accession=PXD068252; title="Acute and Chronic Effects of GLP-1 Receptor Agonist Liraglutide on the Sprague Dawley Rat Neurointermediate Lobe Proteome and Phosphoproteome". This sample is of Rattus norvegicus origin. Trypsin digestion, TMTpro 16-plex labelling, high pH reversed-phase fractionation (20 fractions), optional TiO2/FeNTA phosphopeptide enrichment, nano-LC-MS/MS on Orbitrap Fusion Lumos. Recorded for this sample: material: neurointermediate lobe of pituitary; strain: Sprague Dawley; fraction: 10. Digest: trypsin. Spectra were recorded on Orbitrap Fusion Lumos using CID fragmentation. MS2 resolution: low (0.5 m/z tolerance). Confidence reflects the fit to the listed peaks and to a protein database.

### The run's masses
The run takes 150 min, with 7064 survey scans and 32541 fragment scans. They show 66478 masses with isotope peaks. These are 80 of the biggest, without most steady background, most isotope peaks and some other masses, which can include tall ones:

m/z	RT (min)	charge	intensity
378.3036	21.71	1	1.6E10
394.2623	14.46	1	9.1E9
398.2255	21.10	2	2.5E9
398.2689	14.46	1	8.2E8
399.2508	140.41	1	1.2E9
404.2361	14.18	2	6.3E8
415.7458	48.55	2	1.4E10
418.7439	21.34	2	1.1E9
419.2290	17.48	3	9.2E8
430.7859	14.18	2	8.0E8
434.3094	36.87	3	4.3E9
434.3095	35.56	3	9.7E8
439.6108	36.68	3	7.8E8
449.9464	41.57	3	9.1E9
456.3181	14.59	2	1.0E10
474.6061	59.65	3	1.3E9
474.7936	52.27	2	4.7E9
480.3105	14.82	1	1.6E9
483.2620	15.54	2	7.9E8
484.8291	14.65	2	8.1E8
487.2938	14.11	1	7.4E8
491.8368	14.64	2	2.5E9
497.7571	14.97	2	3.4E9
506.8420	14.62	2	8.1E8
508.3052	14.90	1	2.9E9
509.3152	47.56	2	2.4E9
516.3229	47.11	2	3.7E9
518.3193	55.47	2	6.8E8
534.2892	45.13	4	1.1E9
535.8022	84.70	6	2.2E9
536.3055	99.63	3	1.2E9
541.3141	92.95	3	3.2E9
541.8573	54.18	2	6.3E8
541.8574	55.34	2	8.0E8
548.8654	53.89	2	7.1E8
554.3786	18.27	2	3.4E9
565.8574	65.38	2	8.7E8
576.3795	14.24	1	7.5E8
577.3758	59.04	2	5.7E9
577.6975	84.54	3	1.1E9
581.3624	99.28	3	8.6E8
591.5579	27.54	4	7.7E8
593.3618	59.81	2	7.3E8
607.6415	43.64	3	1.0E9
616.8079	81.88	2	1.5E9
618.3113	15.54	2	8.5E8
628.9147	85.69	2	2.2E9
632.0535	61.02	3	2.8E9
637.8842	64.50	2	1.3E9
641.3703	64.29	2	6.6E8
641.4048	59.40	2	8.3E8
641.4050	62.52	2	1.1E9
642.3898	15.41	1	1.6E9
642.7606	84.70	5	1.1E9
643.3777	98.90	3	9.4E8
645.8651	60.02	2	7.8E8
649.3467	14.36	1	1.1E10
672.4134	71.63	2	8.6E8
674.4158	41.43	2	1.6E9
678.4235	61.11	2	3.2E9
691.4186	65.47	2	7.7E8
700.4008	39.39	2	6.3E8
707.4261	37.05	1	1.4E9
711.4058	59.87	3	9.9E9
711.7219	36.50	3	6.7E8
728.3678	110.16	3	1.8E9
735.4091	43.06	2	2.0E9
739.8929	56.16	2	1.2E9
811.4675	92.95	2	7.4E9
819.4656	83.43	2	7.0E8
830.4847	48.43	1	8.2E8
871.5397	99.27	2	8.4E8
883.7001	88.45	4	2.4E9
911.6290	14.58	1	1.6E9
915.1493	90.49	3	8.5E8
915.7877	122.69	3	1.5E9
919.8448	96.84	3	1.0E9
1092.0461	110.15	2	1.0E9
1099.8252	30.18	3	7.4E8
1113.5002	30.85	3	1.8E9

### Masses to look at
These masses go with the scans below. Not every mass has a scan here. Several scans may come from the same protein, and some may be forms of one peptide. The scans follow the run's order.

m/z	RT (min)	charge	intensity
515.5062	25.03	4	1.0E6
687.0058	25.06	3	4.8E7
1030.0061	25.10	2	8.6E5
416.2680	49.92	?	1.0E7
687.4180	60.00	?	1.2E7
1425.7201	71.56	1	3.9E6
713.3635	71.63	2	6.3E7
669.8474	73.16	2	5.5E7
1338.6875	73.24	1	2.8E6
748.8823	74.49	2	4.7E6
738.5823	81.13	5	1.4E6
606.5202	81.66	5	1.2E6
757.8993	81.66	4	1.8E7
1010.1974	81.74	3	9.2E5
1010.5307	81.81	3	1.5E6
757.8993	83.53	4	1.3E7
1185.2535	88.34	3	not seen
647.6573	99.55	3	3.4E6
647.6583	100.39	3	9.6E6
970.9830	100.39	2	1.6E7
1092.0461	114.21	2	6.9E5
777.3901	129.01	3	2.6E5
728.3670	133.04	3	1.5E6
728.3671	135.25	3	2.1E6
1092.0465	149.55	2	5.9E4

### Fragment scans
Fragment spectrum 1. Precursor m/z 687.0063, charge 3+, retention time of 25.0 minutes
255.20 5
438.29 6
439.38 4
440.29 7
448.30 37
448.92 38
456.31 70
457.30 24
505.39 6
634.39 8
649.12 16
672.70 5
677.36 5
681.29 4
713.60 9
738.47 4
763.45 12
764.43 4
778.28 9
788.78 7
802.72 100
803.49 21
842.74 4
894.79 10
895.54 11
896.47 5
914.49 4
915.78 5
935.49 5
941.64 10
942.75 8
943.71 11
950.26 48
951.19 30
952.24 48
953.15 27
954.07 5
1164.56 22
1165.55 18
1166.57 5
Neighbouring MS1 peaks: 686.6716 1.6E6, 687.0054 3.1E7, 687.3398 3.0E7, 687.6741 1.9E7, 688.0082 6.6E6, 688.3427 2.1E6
Peaks accounted for:
456.31 y4
895.54 y8
448.30 y8^2
649.12 y13^2
713.60 y14^2 +E
778.28 y15^2 +E
505.39 b2 +[TMTpro]-AE
634.39 b3 +E
763.45 b4 +E
935.49 b6 +TA
1164.56 b9 +GGD
802.72 b13^2
894.79 b15^2 +PS
255.20 y2-NH3
438.29 y4-H2O
457.30 y4 isotope
764.43 b4 isotope
896.47 y8 isotope
1165.55 b9 isotope
ID: [TMTpro]-AEEETAGGDGRPEPSPR
Certainty: 99%

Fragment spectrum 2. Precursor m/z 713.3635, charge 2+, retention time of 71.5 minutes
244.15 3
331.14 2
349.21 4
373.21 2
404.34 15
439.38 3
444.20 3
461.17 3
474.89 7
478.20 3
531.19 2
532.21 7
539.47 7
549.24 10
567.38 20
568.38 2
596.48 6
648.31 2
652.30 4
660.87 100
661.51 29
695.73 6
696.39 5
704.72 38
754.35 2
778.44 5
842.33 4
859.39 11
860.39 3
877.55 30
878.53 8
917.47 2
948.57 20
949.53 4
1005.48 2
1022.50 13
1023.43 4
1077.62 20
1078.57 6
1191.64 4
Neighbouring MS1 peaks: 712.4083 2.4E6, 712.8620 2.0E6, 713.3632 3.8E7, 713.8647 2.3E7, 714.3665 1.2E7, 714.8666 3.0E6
Peaks accounted for:
349.21 y3 +NES
478.20 y4 +E
549.24 y5 +A
648.31 y6 +V
859.39 y8 +PN
1022.50 y9 +Y
404.34 b1 +[TMTpro]-V
567.38 b2 +Y
778.44 b4 +PN
877.55 b5 +V
948.57 b6 +A
1077.62 b7 +E
1191.64 b8 +N
331.14 y3-H2O
461.17 y4-NH3
531.19 y5-H2O
532.21 y5-NH3
842.33 y8-NH3
1005.48 y9-NH3
539.47 a2
704.72 parent-H2O^2
568.38 b2 isotope
860.39 y8 isotope
878.53 b5 isotope
949.53 b6 isotope
1023.43 y9 isotope
1078.57 b7 isotope
ID: [TMTpro]-VYPNVAENES
Certainty: 99%

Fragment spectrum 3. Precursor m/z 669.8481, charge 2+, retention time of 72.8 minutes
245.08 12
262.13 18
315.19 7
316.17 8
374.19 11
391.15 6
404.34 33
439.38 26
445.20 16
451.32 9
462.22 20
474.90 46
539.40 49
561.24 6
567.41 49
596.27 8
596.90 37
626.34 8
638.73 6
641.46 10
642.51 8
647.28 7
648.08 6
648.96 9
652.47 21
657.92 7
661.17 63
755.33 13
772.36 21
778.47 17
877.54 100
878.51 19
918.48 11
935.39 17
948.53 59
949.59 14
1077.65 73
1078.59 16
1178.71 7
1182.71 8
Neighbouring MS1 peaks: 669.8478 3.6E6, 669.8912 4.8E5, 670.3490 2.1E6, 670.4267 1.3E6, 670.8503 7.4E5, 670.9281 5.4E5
Against scan 2, the neutral mass is about 87.03 Da lighter. The peaks in common include that scan's b1, b2, b4, b5, b6 and b7. Moved by the same mass: that scan's y3 to 262.13 (y2 here), y4 to 391.15 (y3 here), y5 to 462.22 (y4 here), y6 to 561.24 (y5 here), y8 to 772.36 (y7 here).
Peaks accounted for:
262.13 y2 +NE
391.15 y3 +E
462.22 y4 +A
561.24 y5 +V
772.36 y7 +PN
935.39 y8 +Y
404.34 b1 +[TMTpro]-V
567.41 b2 +Y
778.47 b4 +PN
877.54 b5 +V
948.53 b6 +A
1077.65 b7 +E
245.08 y2-NH3
374.19 y3-NH3
445.20 y4-NH3
755.33 y7-NH3
918.48 y8-NH3
539.40 a2
661.17 parent-H2O^2
878.51 b5 isotope
949.59 b6 isotope
1078.59 b7 isotope
ID: [TMTpro]-VYPNVAENE
Certainty: 99%

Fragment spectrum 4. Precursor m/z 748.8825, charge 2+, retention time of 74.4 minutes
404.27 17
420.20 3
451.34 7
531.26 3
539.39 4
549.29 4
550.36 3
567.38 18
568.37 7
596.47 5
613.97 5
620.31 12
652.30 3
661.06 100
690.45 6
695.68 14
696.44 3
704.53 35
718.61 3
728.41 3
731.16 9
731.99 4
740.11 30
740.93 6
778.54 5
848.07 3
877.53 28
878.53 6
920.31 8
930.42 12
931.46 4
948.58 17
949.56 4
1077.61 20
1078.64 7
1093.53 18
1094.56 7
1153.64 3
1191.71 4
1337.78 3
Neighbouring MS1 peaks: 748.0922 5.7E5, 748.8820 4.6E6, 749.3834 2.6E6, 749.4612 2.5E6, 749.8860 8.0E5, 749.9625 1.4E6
Relative to scan 2, the neutral mass is about 71.04 Da heavier. The peaks in common include that scan's b1, b2, b4, b5, b6, b7 and b8. Shifted by that mass: that scan's y3 to 420.20 (y4 here), y5 to 620.31 (y6 here), y8 to 930.42 (y9 here), y9 to 1093.53 (y10 here).
Peaks accounted for:
420.20 y4
620.31 y6 +AE
930.42 y9 +PNV
1093.53 y10 +Y
404.27 b1 +[TMTpro]-V
567.38 b2 +Y
778.54 b4 +PN
877.53 b5 +V
948.58 b6 +A
1077.61 b7 +E
1191.71 b8 +N
531.26 y5-H2O
539.39 a2
740.11 parent-H2O^2
568.37 b2 isotope
878.53 b5 isotope
949.56 b6 isotope
1078.64 b7 isotope
1094.56 y10 isotope
ID: [TMTpro]-VYPNVAENESA
Certainty: 99%

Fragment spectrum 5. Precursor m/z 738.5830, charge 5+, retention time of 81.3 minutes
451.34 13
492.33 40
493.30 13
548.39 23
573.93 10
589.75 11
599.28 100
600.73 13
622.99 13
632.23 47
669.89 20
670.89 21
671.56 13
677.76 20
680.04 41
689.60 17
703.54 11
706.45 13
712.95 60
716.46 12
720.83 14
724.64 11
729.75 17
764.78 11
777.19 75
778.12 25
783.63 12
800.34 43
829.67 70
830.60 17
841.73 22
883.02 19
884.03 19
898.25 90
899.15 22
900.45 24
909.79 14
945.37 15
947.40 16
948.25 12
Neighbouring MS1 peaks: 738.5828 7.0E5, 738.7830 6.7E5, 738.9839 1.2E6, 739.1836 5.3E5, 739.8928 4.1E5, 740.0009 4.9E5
Peaks accounted for:
492.33 y4
777.19 y11^2
703.54 b3 +[TMTpro]-REL
573.93 b7^2
680.04 b9^2 +PD
829.67 b12^2 +GLE
712.95 b16^3
599.28 y13^3 or b13^3
632.23 y14^3 or b14^3
898.25 y13^2 or b13^2
493.30 y4 isotope
ID: [TMTpro]-RELEGEQPDGLEHVLEPDTEK[TMTpro]ADGPYR at M+1
Certainty: 85%

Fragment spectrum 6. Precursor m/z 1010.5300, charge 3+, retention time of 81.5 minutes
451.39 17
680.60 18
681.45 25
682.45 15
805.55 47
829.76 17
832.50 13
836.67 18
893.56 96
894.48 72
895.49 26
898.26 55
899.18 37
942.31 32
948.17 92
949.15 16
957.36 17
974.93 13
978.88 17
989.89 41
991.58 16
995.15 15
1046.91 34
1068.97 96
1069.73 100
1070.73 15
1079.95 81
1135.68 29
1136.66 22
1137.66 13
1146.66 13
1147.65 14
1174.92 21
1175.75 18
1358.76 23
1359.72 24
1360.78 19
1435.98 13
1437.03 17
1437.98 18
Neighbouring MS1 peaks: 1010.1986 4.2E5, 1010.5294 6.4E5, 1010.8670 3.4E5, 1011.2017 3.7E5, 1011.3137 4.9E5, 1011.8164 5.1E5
Peaks accounted for:
451.39 y1 +K[TMTpro]
681.45 y3 +TE
893.56 y5 +PD
1135.68 y7 +LE
942.31 y14^2
832.50 b4
1147.65 b7 +GEQ[Deamidated]
1359.72 b9 +PD
680.60 b9^2
829.76 b12^2 +GLE
898.26 b13^2 +H
948.17 b14^2 +V
1068.97 b16^2 +LE
1136.66 y7 isotope
1360.78 b9 isotope
ID: [TMTpro]-RELEGEQ[Deamidated]PDGLEHVLEPDTEK[TMTpro]
Certainty: 55%
Alternatives: [TMTpro]-RELEGEQPDGLEHVLEPDTEK[TMTpro] at M+1 [35%]
The 1 Da shift has two readings: isotope or deamidation.

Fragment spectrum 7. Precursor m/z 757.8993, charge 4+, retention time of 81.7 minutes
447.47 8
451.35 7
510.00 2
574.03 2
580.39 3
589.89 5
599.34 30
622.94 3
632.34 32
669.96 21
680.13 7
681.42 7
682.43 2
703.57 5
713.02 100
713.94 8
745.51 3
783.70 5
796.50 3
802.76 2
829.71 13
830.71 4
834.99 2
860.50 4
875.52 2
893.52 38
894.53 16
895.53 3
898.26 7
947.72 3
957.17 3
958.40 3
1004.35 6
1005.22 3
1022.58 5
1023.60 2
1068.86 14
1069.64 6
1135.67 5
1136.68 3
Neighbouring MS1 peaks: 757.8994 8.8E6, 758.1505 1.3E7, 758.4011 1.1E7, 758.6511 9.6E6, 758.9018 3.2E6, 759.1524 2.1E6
Peaks accounted for:
451.35 y1 +K[TMTpro]
580.39 y2 +E
681.42 y3 +T
796.50 y4 +D
893.52 y5 +P
1022.58 y6 +E
1135.67 y7 +L
703.57 b3 +[TMTpro]-REL
829.71 b12^2
599.34 b13^3 +H
947.72 b14^2 +V
632.34 b14^3
669.96 b15^3 +L
1068.86 b16^2 +E
713.02 b16^3
875.52 y5-H2O
682.43 y3 isotope
894.53 y5 isotope
1023.60 y6 isotope
1136.68 y7 isotope
ID: [TMTpro]-RELEGEQPDGLEHVLEPDTEK[TMTpro]
Certainty: 99%

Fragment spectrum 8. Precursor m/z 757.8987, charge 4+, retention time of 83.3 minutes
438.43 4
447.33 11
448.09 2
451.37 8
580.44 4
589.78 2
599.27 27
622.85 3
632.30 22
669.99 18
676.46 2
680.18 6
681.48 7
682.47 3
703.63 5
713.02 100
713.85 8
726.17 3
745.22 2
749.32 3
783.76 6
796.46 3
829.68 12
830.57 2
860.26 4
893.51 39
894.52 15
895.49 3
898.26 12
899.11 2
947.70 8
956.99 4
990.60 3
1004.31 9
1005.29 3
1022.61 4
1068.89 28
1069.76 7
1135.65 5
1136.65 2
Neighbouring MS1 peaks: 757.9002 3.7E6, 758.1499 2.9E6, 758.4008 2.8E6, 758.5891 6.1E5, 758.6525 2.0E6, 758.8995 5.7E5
The same precursor as scan 7, but 2 min later. The peaks in common include that scan's b16^3, y1, y2, y3, y4, y5, y6 and y7.
Peaks accounted for:
451.37 y1 +K[TMTpro]
580.44 y2 +E
681.48 y3 +T
796.46 y4 +D
893.51 y5 +P
447.33 y5^2
1022.61 y6 +E
1135.65 y7 +L
703.63 b3 +[TMTpro]-REL
829.68 b12^2
898.26 b13^2 +H
599.27 b13^3
947.70 b14^2 +V
632.30 b14^3
1004.31 b15^2 +L
669.99 b15^3
1068.89 b16^2 +E
713.02 b16^3
990.60 a6
682.47 y3 isotope
894.52 y5 isotope
1136.65 y7 isotope
ID: [TMTpro]-RELEGEQPDGLEHVLEPDTEK[TMTpro]
Certainty: 99%

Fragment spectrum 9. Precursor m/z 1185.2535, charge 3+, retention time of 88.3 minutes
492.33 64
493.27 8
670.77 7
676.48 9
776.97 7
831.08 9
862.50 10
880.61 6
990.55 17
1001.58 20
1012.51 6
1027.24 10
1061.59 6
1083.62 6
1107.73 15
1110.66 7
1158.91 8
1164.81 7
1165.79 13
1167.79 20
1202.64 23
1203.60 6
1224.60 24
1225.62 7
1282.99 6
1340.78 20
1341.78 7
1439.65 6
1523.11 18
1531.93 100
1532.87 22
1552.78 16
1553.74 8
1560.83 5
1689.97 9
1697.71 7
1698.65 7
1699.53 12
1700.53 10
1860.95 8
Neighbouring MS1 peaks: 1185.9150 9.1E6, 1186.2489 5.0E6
Peaks accounted for: -
ID: none found

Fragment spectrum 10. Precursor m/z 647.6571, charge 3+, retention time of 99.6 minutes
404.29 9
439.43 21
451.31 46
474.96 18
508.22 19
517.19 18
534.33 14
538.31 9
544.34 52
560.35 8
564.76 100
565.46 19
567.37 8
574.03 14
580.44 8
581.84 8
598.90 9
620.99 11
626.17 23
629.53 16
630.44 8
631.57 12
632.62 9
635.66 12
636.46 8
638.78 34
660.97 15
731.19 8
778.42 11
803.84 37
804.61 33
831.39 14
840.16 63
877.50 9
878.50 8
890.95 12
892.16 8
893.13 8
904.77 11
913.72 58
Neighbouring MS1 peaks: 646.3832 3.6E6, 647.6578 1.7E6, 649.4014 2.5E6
Relative to scan 4, the neutral mass is about 444.20 Da heavier. The peaks in common include that scan's b1, b2, b4 and b5.
Peaks accounted for:
534.33 y5
404.29 b1 +[TMTpro]-V
567.37 b2 +Y
778.42 b4 +PN
877.50 b5 +V
660.97 b9^2
840.16 b13^2
913.72 b14^2 +F
ID: [TMTpro]-VYPNVAENESAEAFP
Certainty: 90%

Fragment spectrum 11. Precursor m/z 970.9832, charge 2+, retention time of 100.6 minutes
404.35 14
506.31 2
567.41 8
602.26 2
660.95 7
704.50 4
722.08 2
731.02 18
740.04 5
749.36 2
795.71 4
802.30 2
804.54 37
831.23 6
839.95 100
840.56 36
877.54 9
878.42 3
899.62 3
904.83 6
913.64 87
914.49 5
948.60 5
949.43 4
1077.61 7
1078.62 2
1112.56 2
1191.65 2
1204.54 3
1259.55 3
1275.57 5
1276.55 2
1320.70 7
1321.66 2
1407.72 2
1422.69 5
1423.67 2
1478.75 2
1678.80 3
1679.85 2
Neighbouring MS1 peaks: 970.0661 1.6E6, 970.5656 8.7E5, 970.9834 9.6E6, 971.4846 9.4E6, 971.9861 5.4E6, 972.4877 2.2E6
The same neutral mass as scan 10, at another charge. Recurring here: scan 10's b1, b2 and b5.
Peaks accounted for:
404.35 b1 +[TMTpro]-V
567.41 b2 +Y
877.54 b5 +PNV
948.60 b6 +A
1077.61 b7 +E
1191.65 b8 +N
1320.70 b9 +E
1407.72 b10 +S
1478.75 b11 +A
1678.80 b13 +EA
1259.55 y12-H2O
878.42 b5 isotope
949.43 b6 isotope
1078.62 b7 isotope
1321.66 b9 isotope
1679.85 b13 isotope
ID: [TMTpro]-VYPNVAENESAEAFP
Certainty: 90%

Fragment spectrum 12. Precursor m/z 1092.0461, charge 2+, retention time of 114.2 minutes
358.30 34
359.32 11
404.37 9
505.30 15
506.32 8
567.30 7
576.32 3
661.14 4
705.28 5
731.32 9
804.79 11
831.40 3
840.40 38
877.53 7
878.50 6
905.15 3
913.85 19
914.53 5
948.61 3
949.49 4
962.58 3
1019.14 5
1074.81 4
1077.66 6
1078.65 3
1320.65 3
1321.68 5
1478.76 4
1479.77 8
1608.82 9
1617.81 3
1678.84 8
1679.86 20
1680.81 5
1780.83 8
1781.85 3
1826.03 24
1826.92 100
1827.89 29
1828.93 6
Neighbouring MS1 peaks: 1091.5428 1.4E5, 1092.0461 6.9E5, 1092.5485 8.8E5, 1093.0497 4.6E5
Compared with scan 11, the neutral mass is about 242.13 Da heavier. Shared peaks include scan 11's b1, b2, b5, b6, b7, b9, b11 and b13.
Peaks accounted for:
358.30 y3 +PLE
505.30 y4 +F
576.32 y5 +A
705.28 y6 +E
404.37 b1 +[TMTpro]-V
567.30 b2 +Y
877.53 b5 +PNV
948.61 b6 +A
1077.66 b7 +E
1320.65 b9 +NE
1478.76 b11 +SA
1678.84 b13 +EA
1826.03 b14 +F
359.32 y3 isotope
1078.65 b7 isotope
ID: [TMTpro]-VYPNVAENESAEAFPLE
Certainty: 99%

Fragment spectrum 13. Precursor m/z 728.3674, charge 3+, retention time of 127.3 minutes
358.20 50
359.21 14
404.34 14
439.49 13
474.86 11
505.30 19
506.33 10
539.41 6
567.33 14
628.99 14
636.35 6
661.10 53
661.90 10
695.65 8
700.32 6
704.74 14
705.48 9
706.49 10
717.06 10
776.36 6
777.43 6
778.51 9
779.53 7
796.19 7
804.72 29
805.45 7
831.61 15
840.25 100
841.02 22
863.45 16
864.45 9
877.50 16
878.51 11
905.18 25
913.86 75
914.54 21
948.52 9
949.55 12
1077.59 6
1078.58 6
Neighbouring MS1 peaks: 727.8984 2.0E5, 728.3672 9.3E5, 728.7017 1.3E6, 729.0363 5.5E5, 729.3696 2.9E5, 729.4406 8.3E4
Same neutral mass as scan 12, in a different charge state, but 13 min later. The peaks in common include that scan's b1, b2, b5, b6, b7, y3, y4 and y6.
Peaks accounted for:
358.20 y3 +PLE
505.30 y4 +F
705.48 y6 +EA
776.36 y7 +A
863.45 y8 +S
404.34 b1 +[TMTpro]-V
567.33 b2 +Y
778.51 b4 +PN
877.50 b5 +V
948.52 b6 +A
474.86 b6^2
1077.59 b7 +E
661.10 b9^2 +NE
704.74 b10^2 +S
804.72 b12^2 +AE
840.25 b13^2 +A
913.86 b14^2 +F
539.41 a2
636.35 a3
359.21 y3 isotope
864.45 y8 isotope
878.51 b5 isotope
ID: [TMTpro]-VYPNVAENESAEAFPLE
Certainty: 99%

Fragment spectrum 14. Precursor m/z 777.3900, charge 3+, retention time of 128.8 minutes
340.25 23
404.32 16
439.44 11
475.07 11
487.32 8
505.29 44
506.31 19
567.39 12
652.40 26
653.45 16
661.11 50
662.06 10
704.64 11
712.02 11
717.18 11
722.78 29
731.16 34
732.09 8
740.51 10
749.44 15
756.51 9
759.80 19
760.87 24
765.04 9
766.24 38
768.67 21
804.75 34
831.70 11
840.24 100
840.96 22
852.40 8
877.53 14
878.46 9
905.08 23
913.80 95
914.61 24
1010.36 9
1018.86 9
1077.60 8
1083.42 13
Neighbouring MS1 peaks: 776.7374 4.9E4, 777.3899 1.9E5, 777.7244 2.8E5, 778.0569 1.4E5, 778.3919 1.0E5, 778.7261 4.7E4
Against scan 13, this peptide measures about 147.07 Da heavier. The peaks in common include scan 13's b2, b5, b7, b9^2, b10^2, b12^2, b13^2 and b14^2. Shifted by that mass: that scan's y3 to 505.29 (y4 here), y4 to 652.40 (y5 here), y6 to 852.40 (y7 here).
Peaks accounted for:
505.29 y4
652.40 y5 +F
852.40 y7 +EA
404.32 b1 +[TMTpro]-V
567.39 b2 +Y
877.53 b5 +PNV
1077.60 b7 +AE
661.11 b9^2 +NE
704.64 b10^2 +S
804.75 b12^2 +AE
840.24 b13^2 +A
913.80 b14^2 +F
1018.86 b16^2 +PL
1083.42 b17^2 +E
487.32 y4-H2O
731.16 b11-H2O^2
506.31 y4 isotope
878.46 b5 isotope
ID: [TMTpro]-VYPNVAENESAEAFPLEF
Certainty: 90%

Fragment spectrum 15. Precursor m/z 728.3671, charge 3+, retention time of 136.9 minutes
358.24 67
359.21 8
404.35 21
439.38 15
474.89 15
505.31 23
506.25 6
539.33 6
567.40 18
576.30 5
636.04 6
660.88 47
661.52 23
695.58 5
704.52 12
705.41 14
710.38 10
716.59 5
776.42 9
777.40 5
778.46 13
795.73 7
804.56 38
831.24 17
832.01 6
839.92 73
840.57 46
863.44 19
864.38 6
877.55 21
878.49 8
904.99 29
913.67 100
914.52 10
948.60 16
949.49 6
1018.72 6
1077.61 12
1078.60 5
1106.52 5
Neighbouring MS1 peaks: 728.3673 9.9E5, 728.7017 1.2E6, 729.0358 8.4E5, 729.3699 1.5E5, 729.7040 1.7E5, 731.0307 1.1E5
Same precursor as scan 13, but 10 min later. The peaks in common include scan 13's b12^2, b13^2, b14^2, y3, y4, y6, y7 and y8.
Peaks accounted for:
358.24 y3 +PLE
505.31 y4 +F
576.30 y5 +A
705.41 y6 +E
776.42 y7 +A
863.44 y8 +S
1106.52 y10 +NE
404.35 b1 +[TMTpro]-V
567.40 b2 +Y
778.46 b4 +PN
877.55 b5 +V
439.38 b5^2
948.60 b6 +A
474.89 b6^2
1077.61 b7 +E
660.88 b9^2 +NE
704.52 b10^2 +S
804.56 b12^2 +AE
839.92 b13^2 +A
913.67 b14^2 +F
1018.72 b16^2 +PL
695.58 b10-H2O^2
831.24 b13-H2O^2
359.21 y3 isotope
506.25 y4 isotope
777.40 y7 isotope
864.38 y8 isotope
878.49 b5 isotope
949.49 b6 isotope
1078.60 b7 isotope
ID: [TMTpro]-VYPNVAENESAEAFPLE
Certainty: 99%

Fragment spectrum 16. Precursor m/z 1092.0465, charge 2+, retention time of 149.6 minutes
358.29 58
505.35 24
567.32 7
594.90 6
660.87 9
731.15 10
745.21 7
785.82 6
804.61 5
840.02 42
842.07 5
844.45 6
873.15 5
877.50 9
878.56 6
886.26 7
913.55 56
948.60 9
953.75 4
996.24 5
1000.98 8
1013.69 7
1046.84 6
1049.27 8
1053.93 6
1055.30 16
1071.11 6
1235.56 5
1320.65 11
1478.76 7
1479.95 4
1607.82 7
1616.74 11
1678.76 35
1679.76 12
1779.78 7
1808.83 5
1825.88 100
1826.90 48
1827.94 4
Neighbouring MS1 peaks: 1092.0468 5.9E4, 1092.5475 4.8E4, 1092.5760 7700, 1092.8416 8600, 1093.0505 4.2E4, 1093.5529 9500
Same precursor as scan 12, but 35 min later. The peaks in common include scan 12's b5, b6, b9, b11, b13, b14, y3 and y4.
Peaks accounted for:
358.29 y3 +PLE
505.35 y4 +F
1235.56 y11
1616.74 y15
1779.78 y16 +Y
567.32 b2 +[TMTpro]-VY
877.50 b5 +PNV
948.60 b6 +A
1320.65 b9 +ENE
1478.76 b11 +SA
1607.82 b12 +E
1678.76 b13 +A
1825.88 b14 +F
1808.83 b14-NH3
878.56 b5 isotope
1479.95 b11 isotope
1679.76 b13 isotope
1826.90 b14 isotope
ID: [TMTpro]-VYPNVAENESAEAFPLE
Certainty: 99%

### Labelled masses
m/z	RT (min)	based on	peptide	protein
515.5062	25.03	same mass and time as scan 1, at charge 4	[TMTpro]-AEEETAGGDGRPEPSPR	Pomc
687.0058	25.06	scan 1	[TMTpro]-AEEETAGGDGRPEPSPR	Pomc
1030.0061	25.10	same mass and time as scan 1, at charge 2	[TMTpro]-AEEETAGGDGRPEPSPR	Pomc
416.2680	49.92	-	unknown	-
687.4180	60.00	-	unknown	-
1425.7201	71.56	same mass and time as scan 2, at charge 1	[TMTpro]-VYPNVAENES	Pomc
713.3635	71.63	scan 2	[TMTpro]-VYPNVAENES	Pomc
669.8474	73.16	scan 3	[TMTpro]-VYPNVAENE	Pomc
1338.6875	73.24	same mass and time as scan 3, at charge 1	[TMTpro]-VYPNVAENE	Pomc
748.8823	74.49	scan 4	[TMTpro]-VYPNVAENESA	Pomc
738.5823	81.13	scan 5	[TMTpro]-RELEGEQPDGLEHVLEPDTEK[TMTpro]ADGPYR at M+1	Pomc
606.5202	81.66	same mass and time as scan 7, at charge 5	[TMTpro]-RELEGEQPDGLEHVLEPDTEK[TMTpro]	Pomc
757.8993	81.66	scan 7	[TMTpro]-RELEGEQPDGLEHVLEPDTEK[TMTpro]	Pomc
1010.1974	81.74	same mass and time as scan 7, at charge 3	[TMTpro]-RELEGEQPDGLEHVLEPDTEK[TMTpro]	Pomc
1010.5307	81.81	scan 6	[TMTpro]-RELEGEQ[Deamidated]PDGLEHVLEPDTEK[TMTpro] (uncertain)	Pomc
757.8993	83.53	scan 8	[TMTpro]-RELEGEQPDGLEHVLEPDTEK[TMTpro]	Pomc
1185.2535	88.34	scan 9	unknown	-
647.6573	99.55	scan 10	[TMTpro]-VYPNVAENESAEAFP	Pomc
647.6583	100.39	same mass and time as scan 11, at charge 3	[TMTpro]-VYPNVAENESAEAFP	Pomc
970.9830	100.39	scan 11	[TMTpro]-VYPNVAENESAEAFP	Pomc
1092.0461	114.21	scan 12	[TMTpro]-VYPNVAENESAEAFPLE	Pomc
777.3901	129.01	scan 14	[TMTpro]-VYPNVAENESAEAFPLEF	Pomc
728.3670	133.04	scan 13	[TMTpro]-VYPNVAENESAEAFPLE	Pomc
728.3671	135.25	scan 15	[TMTpro]-VYPNVAENESAEAFPLE	Pomc
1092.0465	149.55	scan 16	[TMTpro]-VYPNVAENESAEAFPLE	Pomc

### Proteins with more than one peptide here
- Scans 1, 2, 3, 4, 5, 6, 7, 8, 10, 11, 12, 13, 14, 15 and 16: 9 peptides of Pro-opiomelanocortin (Pomc, A6HAG4). These scans cover residues 134-150, 176-193 and 195-221 of its 266 residues.